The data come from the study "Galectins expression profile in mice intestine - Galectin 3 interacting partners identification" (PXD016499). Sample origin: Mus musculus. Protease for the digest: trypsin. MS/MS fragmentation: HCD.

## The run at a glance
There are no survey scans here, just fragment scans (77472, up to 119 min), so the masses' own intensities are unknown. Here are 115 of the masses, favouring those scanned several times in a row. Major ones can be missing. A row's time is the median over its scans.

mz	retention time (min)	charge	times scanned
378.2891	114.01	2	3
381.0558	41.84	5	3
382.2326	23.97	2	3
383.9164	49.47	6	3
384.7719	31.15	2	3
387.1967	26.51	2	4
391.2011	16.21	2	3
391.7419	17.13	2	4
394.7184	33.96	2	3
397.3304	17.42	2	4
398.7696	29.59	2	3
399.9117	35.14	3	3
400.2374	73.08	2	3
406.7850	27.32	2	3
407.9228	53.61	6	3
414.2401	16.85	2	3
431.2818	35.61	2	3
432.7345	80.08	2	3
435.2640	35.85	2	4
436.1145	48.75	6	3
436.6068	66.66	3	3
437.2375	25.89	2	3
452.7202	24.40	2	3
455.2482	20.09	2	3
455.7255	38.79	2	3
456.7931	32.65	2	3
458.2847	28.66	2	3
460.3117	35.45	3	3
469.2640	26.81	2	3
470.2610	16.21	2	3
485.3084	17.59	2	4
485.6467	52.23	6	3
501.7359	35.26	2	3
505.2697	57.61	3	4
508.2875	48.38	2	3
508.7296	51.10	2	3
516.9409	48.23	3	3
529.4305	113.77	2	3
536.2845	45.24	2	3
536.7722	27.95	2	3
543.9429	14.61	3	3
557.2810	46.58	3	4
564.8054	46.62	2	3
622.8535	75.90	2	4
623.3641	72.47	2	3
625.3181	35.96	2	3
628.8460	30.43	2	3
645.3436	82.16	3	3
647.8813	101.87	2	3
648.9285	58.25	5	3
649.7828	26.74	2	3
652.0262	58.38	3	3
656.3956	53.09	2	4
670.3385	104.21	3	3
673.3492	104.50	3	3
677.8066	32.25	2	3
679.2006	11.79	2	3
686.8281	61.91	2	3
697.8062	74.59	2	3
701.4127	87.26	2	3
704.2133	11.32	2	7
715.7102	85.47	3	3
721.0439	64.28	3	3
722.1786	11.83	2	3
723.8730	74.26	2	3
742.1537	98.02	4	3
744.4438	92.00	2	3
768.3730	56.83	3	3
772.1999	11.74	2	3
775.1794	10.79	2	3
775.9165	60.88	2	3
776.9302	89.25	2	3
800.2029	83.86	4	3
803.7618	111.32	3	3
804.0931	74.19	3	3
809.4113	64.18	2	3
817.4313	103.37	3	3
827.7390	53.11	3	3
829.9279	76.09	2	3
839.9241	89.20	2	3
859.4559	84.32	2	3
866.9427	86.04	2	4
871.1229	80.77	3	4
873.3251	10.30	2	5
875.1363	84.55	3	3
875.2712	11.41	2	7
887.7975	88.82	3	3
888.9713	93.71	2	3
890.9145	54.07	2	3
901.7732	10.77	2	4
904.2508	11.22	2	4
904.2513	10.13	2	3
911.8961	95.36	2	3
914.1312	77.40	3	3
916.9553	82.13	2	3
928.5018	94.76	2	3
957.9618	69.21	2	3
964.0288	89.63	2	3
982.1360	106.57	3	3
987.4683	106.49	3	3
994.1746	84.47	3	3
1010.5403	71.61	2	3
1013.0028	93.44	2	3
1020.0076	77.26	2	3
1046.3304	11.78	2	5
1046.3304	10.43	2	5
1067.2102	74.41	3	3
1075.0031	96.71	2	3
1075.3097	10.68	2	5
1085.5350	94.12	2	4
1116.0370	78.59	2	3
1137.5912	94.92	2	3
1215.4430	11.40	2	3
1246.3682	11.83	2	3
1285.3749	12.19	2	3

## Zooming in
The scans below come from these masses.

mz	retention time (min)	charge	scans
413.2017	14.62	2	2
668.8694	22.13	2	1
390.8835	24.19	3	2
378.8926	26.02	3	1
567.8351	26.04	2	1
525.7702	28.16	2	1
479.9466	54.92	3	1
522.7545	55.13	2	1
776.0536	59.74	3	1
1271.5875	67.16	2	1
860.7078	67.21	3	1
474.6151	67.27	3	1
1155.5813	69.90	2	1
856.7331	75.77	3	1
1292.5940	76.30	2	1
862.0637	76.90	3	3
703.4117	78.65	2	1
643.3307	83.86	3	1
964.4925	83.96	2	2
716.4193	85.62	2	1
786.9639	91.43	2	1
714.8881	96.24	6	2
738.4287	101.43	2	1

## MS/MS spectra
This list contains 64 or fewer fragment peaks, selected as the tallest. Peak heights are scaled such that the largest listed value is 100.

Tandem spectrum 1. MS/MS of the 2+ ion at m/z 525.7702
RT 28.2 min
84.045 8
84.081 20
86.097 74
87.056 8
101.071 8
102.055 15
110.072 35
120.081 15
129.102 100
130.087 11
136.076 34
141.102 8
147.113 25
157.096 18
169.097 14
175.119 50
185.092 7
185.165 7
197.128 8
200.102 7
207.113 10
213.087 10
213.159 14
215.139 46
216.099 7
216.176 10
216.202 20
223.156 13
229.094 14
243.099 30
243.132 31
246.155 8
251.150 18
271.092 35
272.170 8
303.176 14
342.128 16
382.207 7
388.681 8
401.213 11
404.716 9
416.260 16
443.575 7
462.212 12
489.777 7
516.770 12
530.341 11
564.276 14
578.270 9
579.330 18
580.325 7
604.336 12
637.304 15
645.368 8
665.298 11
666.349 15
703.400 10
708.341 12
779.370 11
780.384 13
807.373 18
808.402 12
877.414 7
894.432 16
Peptide call: GVNNSYIQR (0.99)
Fragment annotation: 84.045 Q-NH3 immonium; 86.097 L/I immonium; 87.056 N immonium; 101.071 Q immonium; 129.102 a2; 136.076 Y immonium; 157.096 b2; 175.119 y1; 303.176 y2; 416.260 y3; 516.770 precursor-H2O 2+; 579.330 y4; 666.349 y5; 780.384 y6; 877.414 y7-NH3; 894.432 y7

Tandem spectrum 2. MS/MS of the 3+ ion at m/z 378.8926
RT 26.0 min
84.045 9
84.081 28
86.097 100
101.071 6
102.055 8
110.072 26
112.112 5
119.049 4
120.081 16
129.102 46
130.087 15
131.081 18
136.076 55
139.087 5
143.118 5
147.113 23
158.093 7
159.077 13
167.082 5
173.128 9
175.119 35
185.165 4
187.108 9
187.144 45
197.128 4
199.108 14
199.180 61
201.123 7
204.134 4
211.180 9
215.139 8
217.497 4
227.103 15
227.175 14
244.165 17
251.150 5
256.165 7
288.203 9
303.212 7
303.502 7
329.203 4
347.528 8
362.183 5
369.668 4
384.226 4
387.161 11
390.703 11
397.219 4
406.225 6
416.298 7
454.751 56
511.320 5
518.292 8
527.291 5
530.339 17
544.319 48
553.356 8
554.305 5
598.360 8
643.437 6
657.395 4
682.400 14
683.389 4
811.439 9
Peptide call: LLPEEHLRK (0.99)
Fragment annotation: 84.045 E-H2O immonium; 84.081 K-NH3 immonium; 86.097 L/I immonium; 102.055 E immonium; 110.072 H immonium; 129.102 y1-H2O; 130.087 y1-NH3; 147.113 y1; 199.180 a2; 227.175 b2; 303.212 y2; 303.502 y7 3+; 397.219 y6-H2O 2+; 406.225 y6 2+; 416.298 y3; 454.751 y7 2+; 553.356 y4; 682.400 y5; 811.439 y6

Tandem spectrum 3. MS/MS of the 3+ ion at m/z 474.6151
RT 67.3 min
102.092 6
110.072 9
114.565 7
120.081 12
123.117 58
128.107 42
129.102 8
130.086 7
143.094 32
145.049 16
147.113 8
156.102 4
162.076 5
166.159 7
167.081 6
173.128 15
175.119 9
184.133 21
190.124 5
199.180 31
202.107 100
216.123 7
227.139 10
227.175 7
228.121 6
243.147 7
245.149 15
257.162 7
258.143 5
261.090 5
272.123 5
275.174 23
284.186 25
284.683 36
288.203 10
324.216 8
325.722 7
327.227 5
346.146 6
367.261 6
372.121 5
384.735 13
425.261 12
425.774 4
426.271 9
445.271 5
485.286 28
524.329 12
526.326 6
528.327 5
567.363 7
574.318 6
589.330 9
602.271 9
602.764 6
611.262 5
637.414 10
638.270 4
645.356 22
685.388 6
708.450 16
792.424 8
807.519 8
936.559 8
Peptide call: LIQMEVALVHIR (0.99)
Fragment annotation: 110.072 H immonium; 175.119 y1; 199.180 a2; 227.175 b2; 288.203 y2; 425.261 y3; 524.329 y4; 589.330 y10-H2O 2+; 637.414 y5; 708.450 y6; 807.519 y7; 936.559 y8

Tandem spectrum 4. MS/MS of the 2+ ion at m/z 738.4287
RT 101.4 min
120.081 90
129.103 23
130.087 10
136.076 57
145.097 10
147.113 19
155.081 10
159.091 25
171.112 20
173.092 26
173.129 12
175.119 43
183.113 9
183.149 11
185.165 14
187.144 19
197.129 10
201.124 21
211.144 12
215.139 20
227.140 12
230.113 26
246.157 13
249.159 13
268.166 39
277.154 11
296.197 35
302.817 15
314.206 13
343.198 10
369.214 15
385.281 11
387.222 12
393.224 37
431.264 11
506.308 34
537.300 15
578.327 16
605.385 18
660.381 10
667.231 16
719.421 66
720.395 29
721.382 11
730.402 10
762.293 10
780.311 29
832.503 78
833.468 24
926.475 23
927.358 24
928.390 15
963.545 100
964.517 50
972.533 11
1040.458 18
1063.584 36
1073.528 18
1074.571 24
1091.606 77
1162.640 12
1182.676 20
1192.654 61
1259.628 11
Peptide call: LSLVVMLTTLTER (0.99)
Fragment annotation: 173.129 a2; 175.119 y1; 183.113 b2-H2O; 201.124 b2; 296.197 b3-H2O; 314.206 b3; 720.395 y6; 833.468 y7; 964.517 y8; 1063.584 y9; 1162.640 y10
Probably mixed in: ATLTQMLNVIFAR, 2+, precursor 739.41. Ions: 173.092 b2; 246.157 y2; 387.222 b4; 393.224 y3; 506.308 y4; 719.421 y6; 832.503 y7; 963.545 y8; 1091.606 y9; 1192.654 y10

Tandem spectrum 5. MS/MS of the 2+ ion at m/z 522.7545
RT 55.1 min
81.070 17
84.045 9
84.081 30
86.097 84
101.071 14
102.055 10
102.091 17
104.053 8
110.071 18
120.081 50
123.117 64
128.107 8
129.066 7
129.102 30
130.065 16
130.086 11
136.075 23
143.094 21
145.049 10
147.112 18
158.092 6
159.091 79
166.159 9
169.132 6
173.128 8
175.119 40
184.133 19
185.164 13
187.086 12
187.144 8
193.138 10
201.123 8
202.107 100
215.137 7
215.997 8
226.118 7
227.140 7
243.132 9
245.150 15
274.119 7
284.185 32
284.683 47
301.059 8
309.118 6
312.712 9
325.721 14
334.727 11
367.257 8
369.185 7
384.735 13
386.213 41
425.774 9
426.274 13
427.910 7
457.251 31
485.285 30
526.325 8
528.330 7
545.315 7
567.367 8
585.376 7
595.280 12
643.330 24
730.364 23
Peptide call: GAWSWAPGGR (0.99)
Fragment annotation: 101.071 a2; 129.066 b2; 158.092 y1-NH3; 159.091 W immonium; 175.119 y1; 226.118 internal APG; 369.185 y4-NH3; 386.213 y4; 457.251 y5; 643.330 y6; 730.364 y7

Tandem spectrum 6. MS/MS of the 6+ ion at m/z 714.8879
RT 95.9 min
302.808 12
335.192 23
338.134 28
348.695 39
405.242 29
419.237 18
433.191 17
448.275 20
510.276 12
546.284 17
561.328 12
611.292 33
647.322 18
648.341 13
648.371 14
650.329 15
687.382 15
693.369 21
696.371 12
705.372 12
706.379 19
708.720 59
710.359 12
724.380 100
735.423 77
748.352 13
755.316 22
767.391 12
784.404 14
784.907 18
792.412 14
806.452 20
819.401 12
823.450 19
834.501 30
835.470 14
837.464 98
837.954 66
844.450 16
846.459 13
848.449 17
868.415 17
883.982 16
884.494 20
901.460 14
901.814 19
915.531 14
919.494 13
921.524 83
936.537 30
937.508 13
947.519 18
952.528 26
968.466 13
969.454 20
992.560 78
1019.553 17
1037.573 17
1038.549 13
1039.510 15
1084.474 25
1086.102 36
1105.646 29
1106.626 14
Peptide call: LLSHC[Carbamidomethyl]LLVTLASHHPADFTPAVHASLDKFLASVSTVLTSK (0.45); or LLSHC[Carbamidomethyl]LLVTLASHHPADFTPAVHASLDKFIASVSTVLTSK (0.45)
Fragment annotation (top candidate): 335.192 y3; 419.237 b7 2+; 433.191 internal ASHH; 448.275 y4; 611.292 b5; 705.372 b19 3+; 724.380 b6; 735.423 y7; 834.501 y8; 837.464 b7; 921.524 y9; 936.537 b8; 952.528 y18 2+; 992.560 y10; 1037.573 b9; 1086.102 y21 2+; 1105.646 y11
Probably mixed in: TAFDEAIAELDTLNEDSYK, 3+, precursor 715.67. Ions: 748.352 b7; 755.316 y6; 969.454 y8; 1084.474 y9

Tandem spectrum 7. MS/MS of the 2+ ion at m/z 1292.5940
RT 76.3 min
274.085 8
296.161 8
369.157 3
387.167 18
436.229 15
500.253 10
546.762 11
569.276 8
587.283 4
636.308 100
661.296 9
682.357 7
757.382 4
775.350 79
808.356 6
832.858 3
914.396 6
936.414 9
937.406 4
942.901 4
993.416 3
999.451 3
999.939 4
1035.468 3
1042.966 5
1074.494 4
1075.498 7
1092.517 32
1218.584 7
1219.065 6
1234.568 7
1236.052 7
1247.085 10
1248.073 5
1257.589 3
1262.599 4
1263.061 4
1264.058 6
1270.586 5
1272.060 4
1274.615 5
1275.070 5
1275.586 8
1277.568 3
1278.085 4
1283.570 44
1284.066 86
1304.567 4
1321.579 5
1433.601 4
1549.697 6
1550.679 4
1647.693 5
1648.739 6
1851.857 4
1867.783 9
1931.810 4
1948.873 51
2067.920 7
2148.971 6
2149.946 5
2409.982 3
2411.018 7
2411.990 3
Peptide call: [Acetyl]-AC[Carbamidomethyl]LISLGYDVENDRQGDAEFNR (0.80)
Fragment annotation: 274.085 b2; 369.157 b3-H2O; 387.167 b3; 436.229 y3; 500.253 b4; 569.276 b5-H2O; 587.283 b5; 636.308 y5; 661.296 y11 2+; 682.357 b6-H2O; 757.382 b7; 775.350 y13 2+; 808.356 y7; 832.858 y14 2+; 914.396 y15 2+; 936.414 y8; 942.901 y16 2+; 999.451 y17 2+; 1035.468 b9; 1042.966 y18 2+; 1074.494 y9-H2O; 1075.498 y9-NH3; 1092.517 y9; 1236.052 y21 2+; 1283.570 precursor-H2O 2+; 1284.066 precursor-NH3 2+; 1304.567 y11-NH3; 1321.579 y11; 1433.601 y12-NH3; 1549.697 y13; 1647.693 y14-NH3; 1648.739 b14; 1867.783 y16-NH3; 1931.810 b17-NH3; 1948.873 b17; 2067.920 y18-NH3; 2148.971 b19

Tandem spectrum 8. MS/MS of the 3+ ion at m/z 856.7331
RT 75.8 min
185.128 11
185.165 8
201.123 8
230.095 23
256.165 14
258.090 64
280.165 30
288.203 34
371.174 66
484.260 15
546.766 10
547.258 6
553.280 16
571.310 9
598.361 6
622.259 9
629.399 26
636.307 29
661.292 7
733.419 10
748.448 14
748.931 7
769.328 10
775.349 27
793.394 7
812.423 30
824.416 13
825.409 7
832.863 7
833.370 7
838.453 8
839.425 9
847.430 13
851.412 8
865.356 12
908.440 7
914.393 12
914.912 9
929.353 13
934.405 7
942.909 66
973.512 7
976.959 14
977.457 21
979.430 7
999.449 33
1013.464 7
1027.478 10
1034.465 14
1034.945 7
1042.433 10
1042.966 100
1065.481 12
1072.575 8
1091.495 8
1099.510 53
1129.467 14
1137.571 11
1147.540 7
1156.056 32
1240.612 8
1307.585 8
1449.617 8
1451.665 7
Peptide call: [Delta:H(2)C(2)]-AC[Carbamidomethyl]LISLGYDVENDRQGDAEFNR (0.85)
Fragment annotation: 201.123 internal IS; 230.095 a2; 258.090 b2; 371.174 b3; 484.260 b4; 546.766 y9 2+; 547.258 y4-H2O; 553.280 b5-H2O; 636.307 y5; 661.292 y11 2+; 775.349 y13 2+; 832.863 y14 2+; 833.370 y14 2+ iso1; 914.393 y15 2+; 934.405 y16-NH3 2+; 942.909 y16 2+; 999.449 y17 2+; 1034.465 y18-NH3 2+; 1042.966 y18 2+; 1099.510 y19 2+; 1147.540 y20-NH3 2+; 1156.056 y20 2+

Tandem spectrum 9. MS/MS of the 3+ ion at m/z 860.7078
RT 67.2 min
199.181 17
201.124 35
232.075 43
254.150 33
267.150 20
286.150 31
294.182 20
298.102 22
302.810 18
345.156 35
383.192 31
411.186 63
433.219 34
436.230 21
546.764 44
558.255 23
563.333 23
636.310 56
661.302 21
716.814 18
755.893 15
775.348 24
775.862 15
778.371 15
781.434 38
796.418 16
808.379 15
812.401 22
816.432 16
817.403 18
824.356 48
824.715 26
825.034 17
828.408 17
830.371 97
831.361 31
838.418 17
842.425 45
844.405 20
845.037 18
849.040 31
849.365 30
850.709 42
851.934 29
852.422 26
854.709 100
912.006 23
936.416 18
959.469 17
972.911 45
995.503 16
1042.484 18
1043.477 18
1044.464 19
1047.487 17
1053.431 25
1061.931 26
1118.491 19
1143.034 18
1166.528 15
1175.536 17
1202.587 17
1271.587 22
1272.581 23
Peptide call: AC[Carbamidomethyl]LISLGYDVENDRQGDAEFNR and a calcium ion in place of two protons (+37.947 Da), position not fixed by the fragments (0.40)
Fragment annotation: 232.075 b2; 345.156 b3; 436.230 y3; 546.764 y9 2+; 636.310 y5; 661.302 y11 2+; 854.709 precursor-H2O 3+; 936.416 y8; 972.911 b17 2+; 1053.431 y18-NH3 2+; 1061.931 y18 2+; 1118.491 y19 2+; 1166.528 y20-NH3 2+

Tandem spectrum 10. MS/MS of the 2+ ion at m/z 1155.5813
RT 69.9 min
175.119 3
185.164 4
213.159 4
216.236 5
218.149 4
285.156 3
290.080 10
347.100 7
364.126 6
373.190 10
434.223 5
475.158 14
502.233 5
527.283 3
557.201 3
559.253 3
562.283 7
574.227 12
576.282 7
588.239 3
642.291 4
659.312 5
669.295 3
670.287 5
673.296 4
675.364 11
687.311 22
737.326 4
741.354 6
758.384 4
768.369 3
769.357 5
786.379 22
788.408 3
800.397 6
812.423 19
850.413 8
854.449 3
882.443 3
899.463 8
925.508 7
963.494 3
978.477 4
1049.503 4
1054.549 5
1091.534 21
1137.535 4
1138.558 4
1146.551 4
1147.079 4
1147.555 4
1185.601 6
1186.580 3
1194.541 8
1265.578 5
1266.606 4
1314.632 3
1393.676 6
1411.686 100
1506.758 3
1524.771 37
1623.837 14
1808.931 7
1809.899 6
Peptide call: LVC[Carbamidomethyl]EGQVLPEMEIHLQTDAK (0.99)
Fragment annotation: 185.164 a2; 213.159 b2; 218.149 y2; 285.156 internal GQV; 290.080 internal C[Carbamidomethyl]E; 347.100 internal C[Carbamidomethyl]EG; 373.190 b3; 434.223 y4; 475.158 internal C[Carbamidomethyl]EGQ; 502.233 b4; 559.253 b5; 562.283 y5; 659.312 a6; 669.295 b6-H2O; 670.287 b6-NH3; 675.364 y6; 687.311 b6; 737.326 internal PEMEIH; 758.384 a7; 768.369 b7-H2O; 769.357 b7-NH3; 786.379 b7; 812.423 y7; 882.443 b8-NH3; 899.463 b8; 925.508 y8; 1049.503 y18 2+; 1054.549 y9; 1185.601 y10; 1314.632 y11; 1393.676 y12-H2O; 1411.686 y12; 1506.758 y13-H2O; 1524.771 y13; 1623.837 y14; 1808.931 y16

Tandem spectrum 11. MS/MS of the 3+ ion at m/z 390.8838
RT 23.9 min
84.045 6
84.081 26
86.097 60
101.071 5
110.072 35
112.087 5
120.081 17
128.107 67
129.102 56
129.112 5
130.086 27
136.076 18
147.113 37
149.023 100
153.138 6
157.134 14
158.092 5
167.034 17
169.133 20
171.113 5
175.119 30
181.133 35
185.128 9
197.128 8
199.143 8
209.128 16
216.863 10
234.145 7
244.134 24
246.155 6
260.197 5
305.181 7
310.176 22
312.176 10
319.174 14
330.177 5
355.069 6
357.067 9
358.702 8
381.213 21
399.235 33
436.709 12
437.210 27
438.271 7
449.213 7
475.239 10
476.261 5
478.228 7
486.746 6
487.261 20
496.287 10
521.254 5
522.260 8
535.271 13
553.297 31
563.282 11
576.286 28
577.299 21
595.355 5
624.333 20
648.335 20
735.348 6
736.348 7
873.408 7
Peptide call: RLEPVTYHR (0.99)
Fragment annotation: 84.045 E-H2O immonium; 86.097 L/I immonium; 110.072 H immonium; 112.087 R-NH3 immonium; 129.112 a1; 136.076 Y immonium; 158.092 y1-NH3; 175.119 y1; 312.176 y2; 399.235 b3; 475.239 y3; 496.287 b4; 576.286 y4; 595.355 b5

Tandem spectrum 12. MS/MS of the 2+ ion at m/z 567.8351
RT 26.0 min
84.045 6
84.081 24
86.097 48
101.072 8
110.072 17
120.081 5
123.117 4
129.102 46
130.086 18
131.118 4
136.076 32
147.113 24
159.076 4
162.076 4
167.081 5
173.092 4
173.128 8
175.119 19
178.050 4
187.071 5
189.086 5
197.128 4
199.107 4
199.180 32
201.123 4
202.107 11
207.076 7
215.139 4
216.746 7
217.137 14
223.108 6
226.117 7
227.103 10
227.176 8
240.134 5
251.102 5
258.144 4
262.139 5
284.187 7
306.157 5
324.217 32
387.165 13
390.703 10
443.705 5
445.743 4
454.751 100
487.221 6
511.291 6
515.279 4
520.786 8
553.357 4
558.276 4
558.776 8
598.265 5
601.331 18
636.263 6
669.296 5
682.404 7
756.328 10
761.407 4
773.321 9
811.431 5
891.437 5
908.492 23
Same neutral mass as scan 2, in a different charge state and at about the same time. Shared peaks include scan 2's b2, y1, y4, y5, y6 and y7 2+.
Peptide call: LLPEEHLRK (0.99)
Fragment annotation: 84.045 E-H2O immonium; 84.081 K-NH3 immonium; 86.097 L/I immonium; 110.072 H immonium; 129.102 y1-H2O; 130.086 y1-NH3; 147.113 y1; 199.180 a2; 227.176 b2; 445.743 y7-H2O 2+; 454.751 y7 2+; 511.291 y8 2+; 553.357 y4; 682.404 y5; 811.431 y6; 908.492 y7

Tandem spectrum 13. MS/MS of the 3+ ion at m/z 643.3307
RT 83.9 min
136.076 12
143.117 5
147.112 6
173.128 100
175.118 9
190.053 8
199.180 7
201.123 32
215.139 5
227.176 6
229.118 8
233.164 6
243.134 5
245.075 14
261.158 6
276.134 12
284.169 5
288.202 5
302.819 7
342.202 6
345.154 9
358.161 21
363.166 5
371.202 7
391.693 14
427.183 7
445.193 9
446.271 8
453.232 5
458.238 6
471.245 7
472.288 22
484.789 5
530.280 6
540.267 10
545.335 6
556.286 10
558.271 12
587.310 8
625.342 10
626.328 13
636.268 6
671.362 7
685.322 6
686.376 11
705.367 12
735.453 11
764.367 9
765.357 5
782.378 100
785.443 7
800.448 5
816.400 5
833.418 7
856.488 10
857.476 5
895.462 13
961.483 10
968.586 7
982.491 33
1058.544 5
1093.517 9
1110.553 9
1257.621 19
Peptide call: SLEDLIFQSLPENASHK (0.99)
Fragment annotation: 147.112 y1; 173.128 a2; 199.180 internal LI-CO; 201.123 b2; 215.139 internal LE-CO; 227.176 internal LI; 229.118 internal DL; 233.164 internal IF-CO; 243.134 internal LE; 245.075 internal ED; 261.158 internal IF; 276.134 internal FQ; 284.169 y2; 342.202 internal DLI; 345.154 internal FQS-H2O; 358.161 internal LED; 363.166 internal FQS; 371.202 y3; 391.693 y7 2+; 427.183 b4-H2O; 445.193 b4; 471.245 internal LEDL; 530.280 a5; 540.267 b5-H2O; 556.286 y5; 558.271 b5; 636.268 internal PENASH; 671.362 b6; 685.322 y6; 764.367 y7-H2O; 765.357 y7-NH3; 782.378 y7; 895.462 y8; 982.491 y9; 1093.517 y10-NH3; 1110.553 y10; 1257.621 y11

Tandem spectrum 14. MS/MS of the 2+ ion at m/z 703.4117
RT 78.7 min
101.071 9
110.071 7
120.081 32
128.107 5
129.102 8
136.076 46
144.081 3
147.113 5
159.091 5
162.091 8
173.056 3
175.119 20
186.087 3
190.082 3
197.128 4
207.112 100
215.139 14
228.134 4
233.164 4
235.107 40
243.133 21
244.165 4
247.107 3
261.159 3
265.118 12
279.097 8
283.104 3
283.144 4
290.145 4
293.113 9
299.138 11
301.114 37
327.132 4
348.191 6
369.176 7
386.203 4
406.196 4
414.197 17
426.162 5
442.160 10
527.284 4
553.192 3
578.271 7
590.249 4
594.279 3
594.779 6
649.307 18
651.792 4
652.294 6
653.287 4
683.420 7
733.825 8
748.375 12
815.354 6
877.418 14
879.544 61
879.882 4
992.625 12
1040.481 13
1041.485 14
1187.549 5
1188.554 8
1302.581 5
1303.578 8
Peptide call: DGQILPVPNVVVR (0.99)
Fragment annotation: 101.071 Q immonium; 173.056 b2; 175.119 y1; 283.104 b3-H2O; 301.114 b3; 386.203 a4; 414.197 b4; 527.284 b5; 683.420 y6; 879.544 y8; 992.625 y9
Probably mixed in: SFLEYYDFYEVAC[Carbamidomethyl]KDR, 3+, precursor 702.32. Ions: 235.107 b2; 290.145 y2; 348.191 b3; 578.271 y4; 649.307 y5; 748.375 y6; 877.418 y7; 1040.481 y8; 1187.549 y9; 1302.581 y10

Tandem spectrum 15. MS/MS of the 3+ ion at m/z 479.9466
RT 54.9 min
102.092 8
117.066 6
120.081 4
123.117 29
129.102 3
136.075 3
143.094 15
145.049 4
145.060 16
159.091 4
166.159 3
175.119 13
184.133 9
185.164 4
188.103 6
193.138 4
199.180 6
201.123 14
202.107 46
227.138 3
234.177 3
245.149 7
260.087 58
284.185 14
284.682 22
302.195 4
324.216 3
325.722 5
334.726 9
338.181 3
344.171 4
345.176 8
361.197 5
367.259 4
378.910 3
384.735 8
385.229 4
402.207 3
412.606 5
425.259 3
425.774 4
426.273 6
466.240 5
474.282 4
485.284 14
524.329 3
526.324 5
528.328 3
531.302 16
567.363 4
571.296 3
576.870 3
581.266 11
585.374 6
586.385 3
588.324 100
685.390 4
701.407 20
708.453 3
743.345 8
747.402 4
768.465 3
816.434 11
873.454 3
Against scan 3, the neutral mass is about 15.99 Da heavier. Shared peaks include that scan's y1, y3, y4 and y6.
Peptide call: LIQM[Oxidation]EVALVHIR (0.90)
Fragment annotation: 175.119 y1; 199.180 a2; 425.259 y3; 524.329 y4; 708.453 y6
Probably mixed in: SGDIGGLWR, 2+, precursor 480.75. Ions: 145.060 b2; 260.087 b3; 361.197 y2; 474.282 y3; 531.302 y4; 588.324 y5; 701.407 y6; 816.434 y7; 873.454 y8

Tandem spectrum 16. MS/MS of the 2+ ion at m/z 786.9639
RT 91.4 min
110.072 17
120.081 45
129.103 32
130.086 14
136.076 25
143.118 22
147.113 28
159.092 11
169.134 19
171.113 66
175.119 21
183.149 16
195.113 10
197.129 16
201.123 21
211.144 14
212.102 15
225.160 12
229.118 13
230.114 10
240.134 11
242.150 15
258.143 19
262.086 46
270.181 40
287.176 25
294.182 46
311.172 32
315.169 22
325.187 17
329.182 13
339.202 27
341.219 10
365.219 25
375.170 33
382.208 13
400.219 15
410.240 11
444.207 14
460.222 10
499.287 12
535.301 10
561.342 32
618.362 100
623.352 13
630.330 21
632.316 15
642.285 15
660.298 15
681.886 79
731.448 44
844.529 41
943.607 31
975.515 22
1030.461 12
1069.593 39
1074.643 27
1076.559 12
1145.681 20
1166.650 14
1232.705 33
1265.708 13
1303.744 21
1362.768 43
Peptide call: VAVASAMVLLGPVAFK (0.99)
Fragment annotation: 120.081 F immonium; 129.103 y1-H2O; 130.086 y1-NH3; 143.118 a2; 147.113 y1; 169.134 internal PV-CO; 171.113 b2; 197.129 internal PV; 212.102 internal ASA-H2O; 230.114 internal ASA; 240.134 internal VAS-H2O; 242.150 internal AVA; 258.143 internal VAS; 270.181 b3; 294.182 y2; 325.187 internal GPVA; 329.182 internal AVAS; 341.219 b4; 365.219 y3; 410.240 b5-H2O; 499.287 b6; 561.342 y5; 618.362 y6; 630.330 b7; 731.448 y7; 844.529 y8; 943.607 y9; 1074.643 y10; 1145.681 y11; 1232.705 y12; 1303.744 y13
Probably mixed in: NM[Oxidation]LPSTPLQPPVPNLLEDIQK, 3+, precursor 787.42. Ions: 262.086 b2; 375.170 b3; 660.298 b6; 1069.593 y9; 1265.708 y11; 1362.768 y12

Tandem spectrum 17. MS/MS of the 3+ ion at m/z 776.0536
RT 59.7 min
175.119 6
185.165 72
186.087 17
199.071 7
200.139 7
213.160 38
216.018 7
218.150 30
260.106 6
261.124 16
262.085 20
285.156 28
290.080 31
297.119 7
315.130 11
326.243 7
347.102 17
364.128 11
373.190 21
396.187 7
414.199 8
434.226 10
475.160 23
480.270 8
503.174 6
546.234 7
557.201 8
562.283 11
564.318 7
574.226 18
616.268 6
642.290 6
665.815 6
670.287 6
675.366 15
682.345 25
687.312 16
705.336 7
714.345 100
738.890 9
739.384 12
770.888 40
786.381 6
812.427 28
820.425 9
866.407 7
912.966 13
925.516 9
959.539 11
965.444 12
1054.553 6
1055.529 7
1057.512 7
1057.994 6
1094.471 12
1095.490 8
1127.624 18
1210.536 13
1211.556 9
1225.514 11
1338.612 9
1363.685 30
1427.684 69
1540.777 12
Compared with scan 10, this peptide measures about 15.99 Da heavier. Shared peaks include that scan's b7, y2, y4, y5, y6, y7, y8 and y9. Moved by the same mass: scan 10's y12 to 1427.684, y13 to 1540.777.
Peptide call: LVC[Carbamidomethyl]EGQVLPEM[Oxidation]EIHLQTDAK (0.99)
Fragment annotation: 185.165 a2; 186.087 internal GQ; 200.139 y2-H2O; 213.160 b2; 218.150 y2; 260.106 internal VC[Carbamidomethyl]; 262.085 internal C[Carbamidomethyl]E-CO; 285.156 internal GQV; 290.080 internal C[Carbamidomethyl]E; 297.119 internal EGQ-H2O; 315.130 internal EGQ; 347.102 internal C[Carbamidomethyl]EG; 373.190 b3; 414.199 internal EGQV; 434.226 y4; 475.160 internal C[Carbamidomethyl]EGQ; 562.283 y5; 616.268 internal PEM[Oxidation]EI; 665.815 y11 2+; 670.287 b6-NH3; 675.366 y6; 682.345 y12-CH4SO 2+; 687.312 b6; 705.336 y12-H2O 2+; 714.345 y12 2+; 738.890 y13-CH4SO 2+; 770.888 y13 2+; 786.381 b7; 812.427 y7; 820.425 y14 2+; 912.966 y16 2+; 925.516 y8; 1054.553 y9; 1363.685 y12-CH4SO; 1427.684 y12; 1540.777 y13

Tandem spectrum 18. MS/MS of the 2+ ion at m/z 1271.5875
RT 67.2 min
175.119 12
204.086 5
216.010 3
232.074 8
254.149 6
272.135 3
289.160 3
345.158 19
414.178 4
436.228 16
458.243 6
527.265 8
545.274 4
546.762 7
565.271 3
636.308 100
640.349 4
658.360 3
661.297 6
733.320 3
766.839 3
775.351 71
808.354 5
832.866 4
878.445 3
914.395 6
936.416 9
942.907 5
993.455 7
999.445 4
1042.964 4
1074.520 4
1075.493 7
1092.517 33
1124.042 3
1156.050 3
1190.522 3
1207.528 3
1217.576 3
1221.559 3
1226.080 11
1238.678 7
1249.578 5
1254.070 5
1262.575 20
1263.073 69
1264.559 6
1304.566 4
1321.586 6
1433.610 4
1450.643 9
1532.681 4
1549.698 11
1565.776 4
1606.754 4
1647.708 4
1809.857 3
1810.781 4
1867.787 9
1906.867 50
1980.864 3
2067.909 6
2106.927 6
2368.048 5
Relative to scan 8, the neutral mass is about 26.02 Da lighter. Recurring here: scan 8's y11 2+, y13 2+, y14 2+, y15 2+, y16 2+, y17 2+, y18 2+ and y20 2+. Shifted by that mass: scan 8's b2 to 232.074, b3 to 345.158, b4 to 458.243.
Peptide call: AC[Carbamidomethyl]LISLGYDVENDRQGDAEFNR (0.99)
Fragment annotation: 175.119 y1; 232.074 b2; 272.135 y2-NH3; 289.160 y2; 345.158 b3; 436.228 y3; 458.243 b4; 527.265 b5-H2O; 545.274 b5; 565.271 y4; 636.308 y5; 640.349 b6-H2O; 658.360 b6; 661.297 y11 2+; 733.320 y6-H2O; 766.839 y13-NH3 2+; 775.351 y13 2+; 808.354 y7; 832.866 y14 2+; 878.445 b8; 914.395 y15 2+; 936.416 y8; 942.907 y16 2+; 999.445 y17 2+; 1042.964 y18 2+; 1074.520 b10-H2O; 1075.493 y9-NH3; 1092.517 y9; 1156.050 y20 2+; 1190.522 y10-NH3; 1262.575 precursor-H2O 2+; 1263.073 precursor-NH3 2+; 1304.566 y11-NH3; 1321.586 y11; 1433.610 b13-NH3; 1450.643 b13; 1532.681 y13-NH3; 1549.698 y13; 1606.754 b14; 1647.708 y14-NH3; 1867.787 y16-NH3; 1906.867 b17; 1980.864 y17-NH3; 2067.909 y18-NH3; 2106.927 b19; 2368.048 b21

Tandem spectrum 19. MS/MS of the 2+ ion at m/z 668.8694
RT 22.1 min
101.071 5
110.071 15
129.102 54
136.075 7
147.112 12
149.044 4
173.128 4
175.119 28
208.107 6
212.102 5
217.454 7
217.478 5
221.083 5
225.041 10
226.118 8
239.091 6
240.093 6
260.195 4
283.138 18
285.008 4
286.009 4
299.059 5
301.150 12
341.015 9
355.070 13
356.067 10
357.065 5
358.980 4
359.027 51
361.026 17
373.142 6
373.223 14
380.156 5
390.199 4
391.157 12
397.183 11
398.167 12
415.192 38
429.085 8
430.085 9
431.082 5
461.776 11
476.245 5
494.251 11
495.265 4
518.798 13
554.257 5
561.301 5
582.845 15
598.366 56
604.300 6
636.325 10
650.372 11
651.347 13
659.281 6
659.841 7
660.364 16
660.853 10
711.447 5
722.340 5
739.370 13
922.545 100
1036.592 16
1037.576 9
Peptide call: GDKNPNIPKPTR (0.99)
Fragment annotation: 175.119 y1; 212.102 internal NP; 283.138 b3-H2O; 301.150 b3; 373.223 y3; 397.183 b4-H2O; 398.167 b4-NH3; 415.192 b4; 461.776 y8 2+; 518.798 y9 2+; 582.845 y10 2+; 598.366 y5; 711.447 y6; 722.340 b7-NH3; 739.370 b7; 922.545 y8; 1036.592 y9

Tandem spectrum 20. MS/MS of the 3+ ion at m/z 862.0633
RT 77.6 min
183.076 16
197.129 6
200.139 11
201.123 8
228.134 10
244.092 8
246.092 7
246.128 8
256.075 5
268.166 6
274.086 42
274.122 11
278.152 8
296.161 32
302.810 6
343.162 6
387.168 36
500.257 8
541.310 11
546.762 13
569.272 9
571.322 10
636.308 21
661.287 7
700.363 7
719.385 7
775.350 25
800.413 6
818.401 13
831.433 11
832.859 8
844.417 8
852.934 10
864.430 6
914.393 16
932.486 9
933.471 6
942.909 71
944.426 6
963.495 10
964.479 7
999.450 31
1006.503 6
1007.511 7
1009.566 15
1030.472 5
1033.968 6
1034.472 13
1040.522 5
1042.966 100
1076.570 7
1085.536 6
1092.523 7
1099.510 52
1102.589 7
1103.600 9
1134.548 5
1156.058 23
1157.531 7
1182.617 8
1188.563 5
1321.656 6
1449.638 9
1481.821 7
Relative to scan 18, this peptide measures about 42.01 Da heavier. The peaks in common include scan 18's y11 2+, y13 2+, y14 2+, y15 2+, y16 2+, y17 2+, y18 2+ and y20 2+. Shifted by that mass: scan 18's b2 to 274.086, b3 to 387.168, b4 to 500.257, b6 to 700.363.
Peptide call: [Acetyl]-AC[Carbamidomethyl]LISLGYDVENDRQGDAEFNR (0.85)
Fragment annotation: 201.123 internal IS; 244.092 internal EN; 246.092 a2; 246.128 internal C[Carbamidomethyl]L-CO; 256.075 b2-H2O; 274.086 b2; 274.122 internal C[Carbamidomethyl]L; 343.162 internal VEN; 387.168 b3; 500.257 b4; 546.762 y9 2+; 569.272 b5-H2O; 636.308 y5; 661.287 y11 2+; 700.363 b6; 775.350 y13 2+; 832.859 y14 2+; 914.393 y15 2+; 942.909 y16 2+; 999.450 y17 2+; 1033.968 y18-H2O 2+; 1034.472 y18-NH3 2+; 1042.966 y18 2+; 1092.523 y9; 1099.510 y19 2+; 1134.548 b10; 1156.058 y20 2+

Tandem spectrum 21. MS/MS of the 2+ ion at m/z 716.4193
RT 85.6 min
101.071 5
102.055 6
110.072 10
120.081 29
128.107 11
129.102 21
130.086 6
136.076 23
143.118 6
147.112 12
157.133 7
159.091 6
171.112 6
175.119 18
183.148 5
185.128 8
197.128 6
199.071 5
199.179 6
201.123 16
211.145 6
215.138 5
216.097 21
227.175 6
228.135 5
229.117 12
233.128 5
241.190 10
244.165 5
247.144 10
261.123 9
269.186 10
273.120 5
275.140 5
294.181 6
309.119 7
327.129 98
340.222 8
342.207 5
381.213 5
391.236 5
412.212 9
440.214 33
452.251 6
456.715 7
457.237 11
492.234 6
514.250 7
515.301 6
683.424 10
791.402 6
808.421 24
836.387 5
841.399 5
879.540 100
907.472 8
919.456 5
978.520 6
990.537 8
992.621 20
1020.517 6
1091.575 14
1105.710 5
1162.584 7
Compared with scan 14, the neutral mass is about 26.02 Da heavier. The peaks in common include that scan's y1, y6, y8 and y9. Shifted by that mass: scan 14's b2 to 199.071, b3 to 327.129, b4 to 440.214.
Peptide call: [Delta:H(2)C(2)]-DGQILPVPNVVVR (0.85)
Fragment annotation: 101.071 Q immonium; 175.119 y1; 199.071 b2; 294.181 internal PVP; 309.119 b3-H2O; 327.129 b3; 440.214 b4; 683.424 y6; 879.540 y8; 992.621 y9; 1105.710 y10

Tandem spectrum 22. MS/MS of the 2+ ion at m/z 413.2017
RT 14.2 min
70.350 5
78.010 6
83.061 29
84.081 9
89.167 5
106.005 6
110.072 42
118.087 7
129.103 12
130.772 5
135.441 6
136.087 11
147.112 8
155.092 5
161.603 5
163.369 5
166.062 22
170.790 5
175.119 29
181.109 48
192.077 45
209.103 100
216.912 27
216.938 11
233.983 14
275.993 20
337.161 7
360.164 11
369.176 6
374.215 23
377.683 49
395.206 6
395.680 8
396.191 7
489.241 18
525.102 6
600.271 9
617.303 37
Peptide call: AHQDAQR (0.99)
Fragment annotation: 110.072 H immonium; 175.119 y1; 181.109 a2; 209.103 b2; 337.161 b3; 374.215 y3; 377.683 y6 2+; 489.241 y4; 600.271 y5-NH3; 617.303 y5

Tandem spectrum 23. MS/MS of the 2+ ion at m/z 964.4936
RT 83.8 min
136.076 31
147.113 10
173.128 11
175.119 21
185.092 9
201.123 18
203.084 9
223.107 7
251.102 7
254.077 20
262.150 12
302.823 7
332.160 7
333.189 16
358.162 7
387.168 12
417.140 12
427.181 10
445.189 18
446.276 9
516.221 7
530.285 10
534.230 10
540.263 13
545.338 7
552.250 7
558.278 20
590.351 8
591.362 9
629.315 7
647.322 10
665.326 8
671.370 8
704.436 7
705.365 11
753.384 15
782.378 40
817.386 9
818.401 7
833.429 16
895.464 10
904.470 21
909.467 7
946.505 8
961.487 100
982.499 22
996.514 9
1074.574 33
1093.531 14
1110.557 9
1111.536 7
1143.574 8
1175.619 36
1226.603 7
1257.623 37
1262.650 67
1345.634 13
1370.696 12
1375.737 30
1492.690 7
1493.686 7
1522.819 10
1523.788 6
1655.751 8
Same neutral mass as scan 13, in a different charge state and at about the same time. The peaks in common include scan 13's b5, b6, y1, y7, y8, y9, y10 and y11.
Peptide call: SLEDLIFQSLPENASHK (0.99)
Fragment annotation: 147.113 y1; 173.128 a2; 201.123 b2; 358.162 internal LED; 427.181 b4-H2O; 445.189 b4; 530.285 a5; 540.263 b5-H2O; 558.278 b5; 629.315 y11 2+; 671.370 b6; 782.378 y7; 895.464 y8; 946.505 b8; 982.499 y9; 1093.531 y10-NH3; 1110.557 y10; 1257.623 y11; 1370.696 y12
Probably mixed in: AMTTFLSTLGAQC[Carbamidomethyl]VIASR, 2+, precursor 963.99. Ions: 175.119 y1; 203.084 b2; 262.150 y2; 333.189 y3; 446.276 y4; 545.338 y5; 552.250 b5; 833.429 y7; 904.470 y8; 961.487 y9; 1074.574 y10; 1175.619 y11; 1262.650 y12; 1375.737 y13

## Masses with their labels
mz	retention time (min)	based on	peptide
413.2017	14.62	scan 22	AHQDAQR
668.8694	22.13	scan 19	GDKNPNIPKPTR
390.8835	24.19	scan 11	RLEPVTYHR
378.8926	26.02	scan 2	LLPEEHLRK
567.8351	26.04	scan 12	LLPEEHLRK
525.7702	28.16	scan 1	GVNNSYIQR
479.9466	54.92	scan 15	LIQM[Oxidation]EVALVHIR
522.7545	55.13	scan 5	GAWSWAPGGR
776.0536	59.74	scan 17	LVC[Carbamidomethyl]EGQVLPEM[Oxidation]EIHLQTDAK
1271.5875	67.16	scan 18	AC[Carbamidomethyl]LISLGYDVENDRQGDAEFNR
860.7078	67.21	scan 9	AC[Carbamidomethyl]LISLGYDVENDRQGDAEFNR, carrying a calcium ion in place of two protons (+37.947 Da) at an undetermined site (only a guess)
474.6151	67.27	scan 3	LIQMEVALVHIR
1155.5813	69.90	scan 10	LVC[Carbamidomethyl]EGQVLPEMEIHLQTDAK
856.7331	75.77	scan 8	[Delta:H(2)C(2)]-AC[Carbamidomethyl]LISLGYDVENDRQGDAEFNR
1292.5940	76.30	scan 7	[Acetyl]-AC[Carbamidomethyl]LISLGYDVENDRQGDAEFNR (uncertain)
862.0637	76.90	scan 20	[Acetyl]-AC[Carbamidomethyl]LISLGYDVENDRQGDAEFNR
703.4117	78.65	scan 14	DGQILPVPNVVVR
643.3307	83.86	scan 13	SLEDLIFQSLPENASHK
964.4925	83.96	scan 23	SLEDLIFQSLPENASHK
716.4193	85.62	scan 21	[Delta:H(2)C(2)]-DGQILPVPNVVVR
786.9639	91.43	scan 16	VAVASAMVLLGPVAFK
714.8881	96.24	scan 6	LLSHC[Carbamidomethyl]LLVTLASHHPADFTPAVHASLDKFLASVSTVLTSK (I or L uncertain)
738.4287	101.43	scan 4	LSLVVMLTTLTER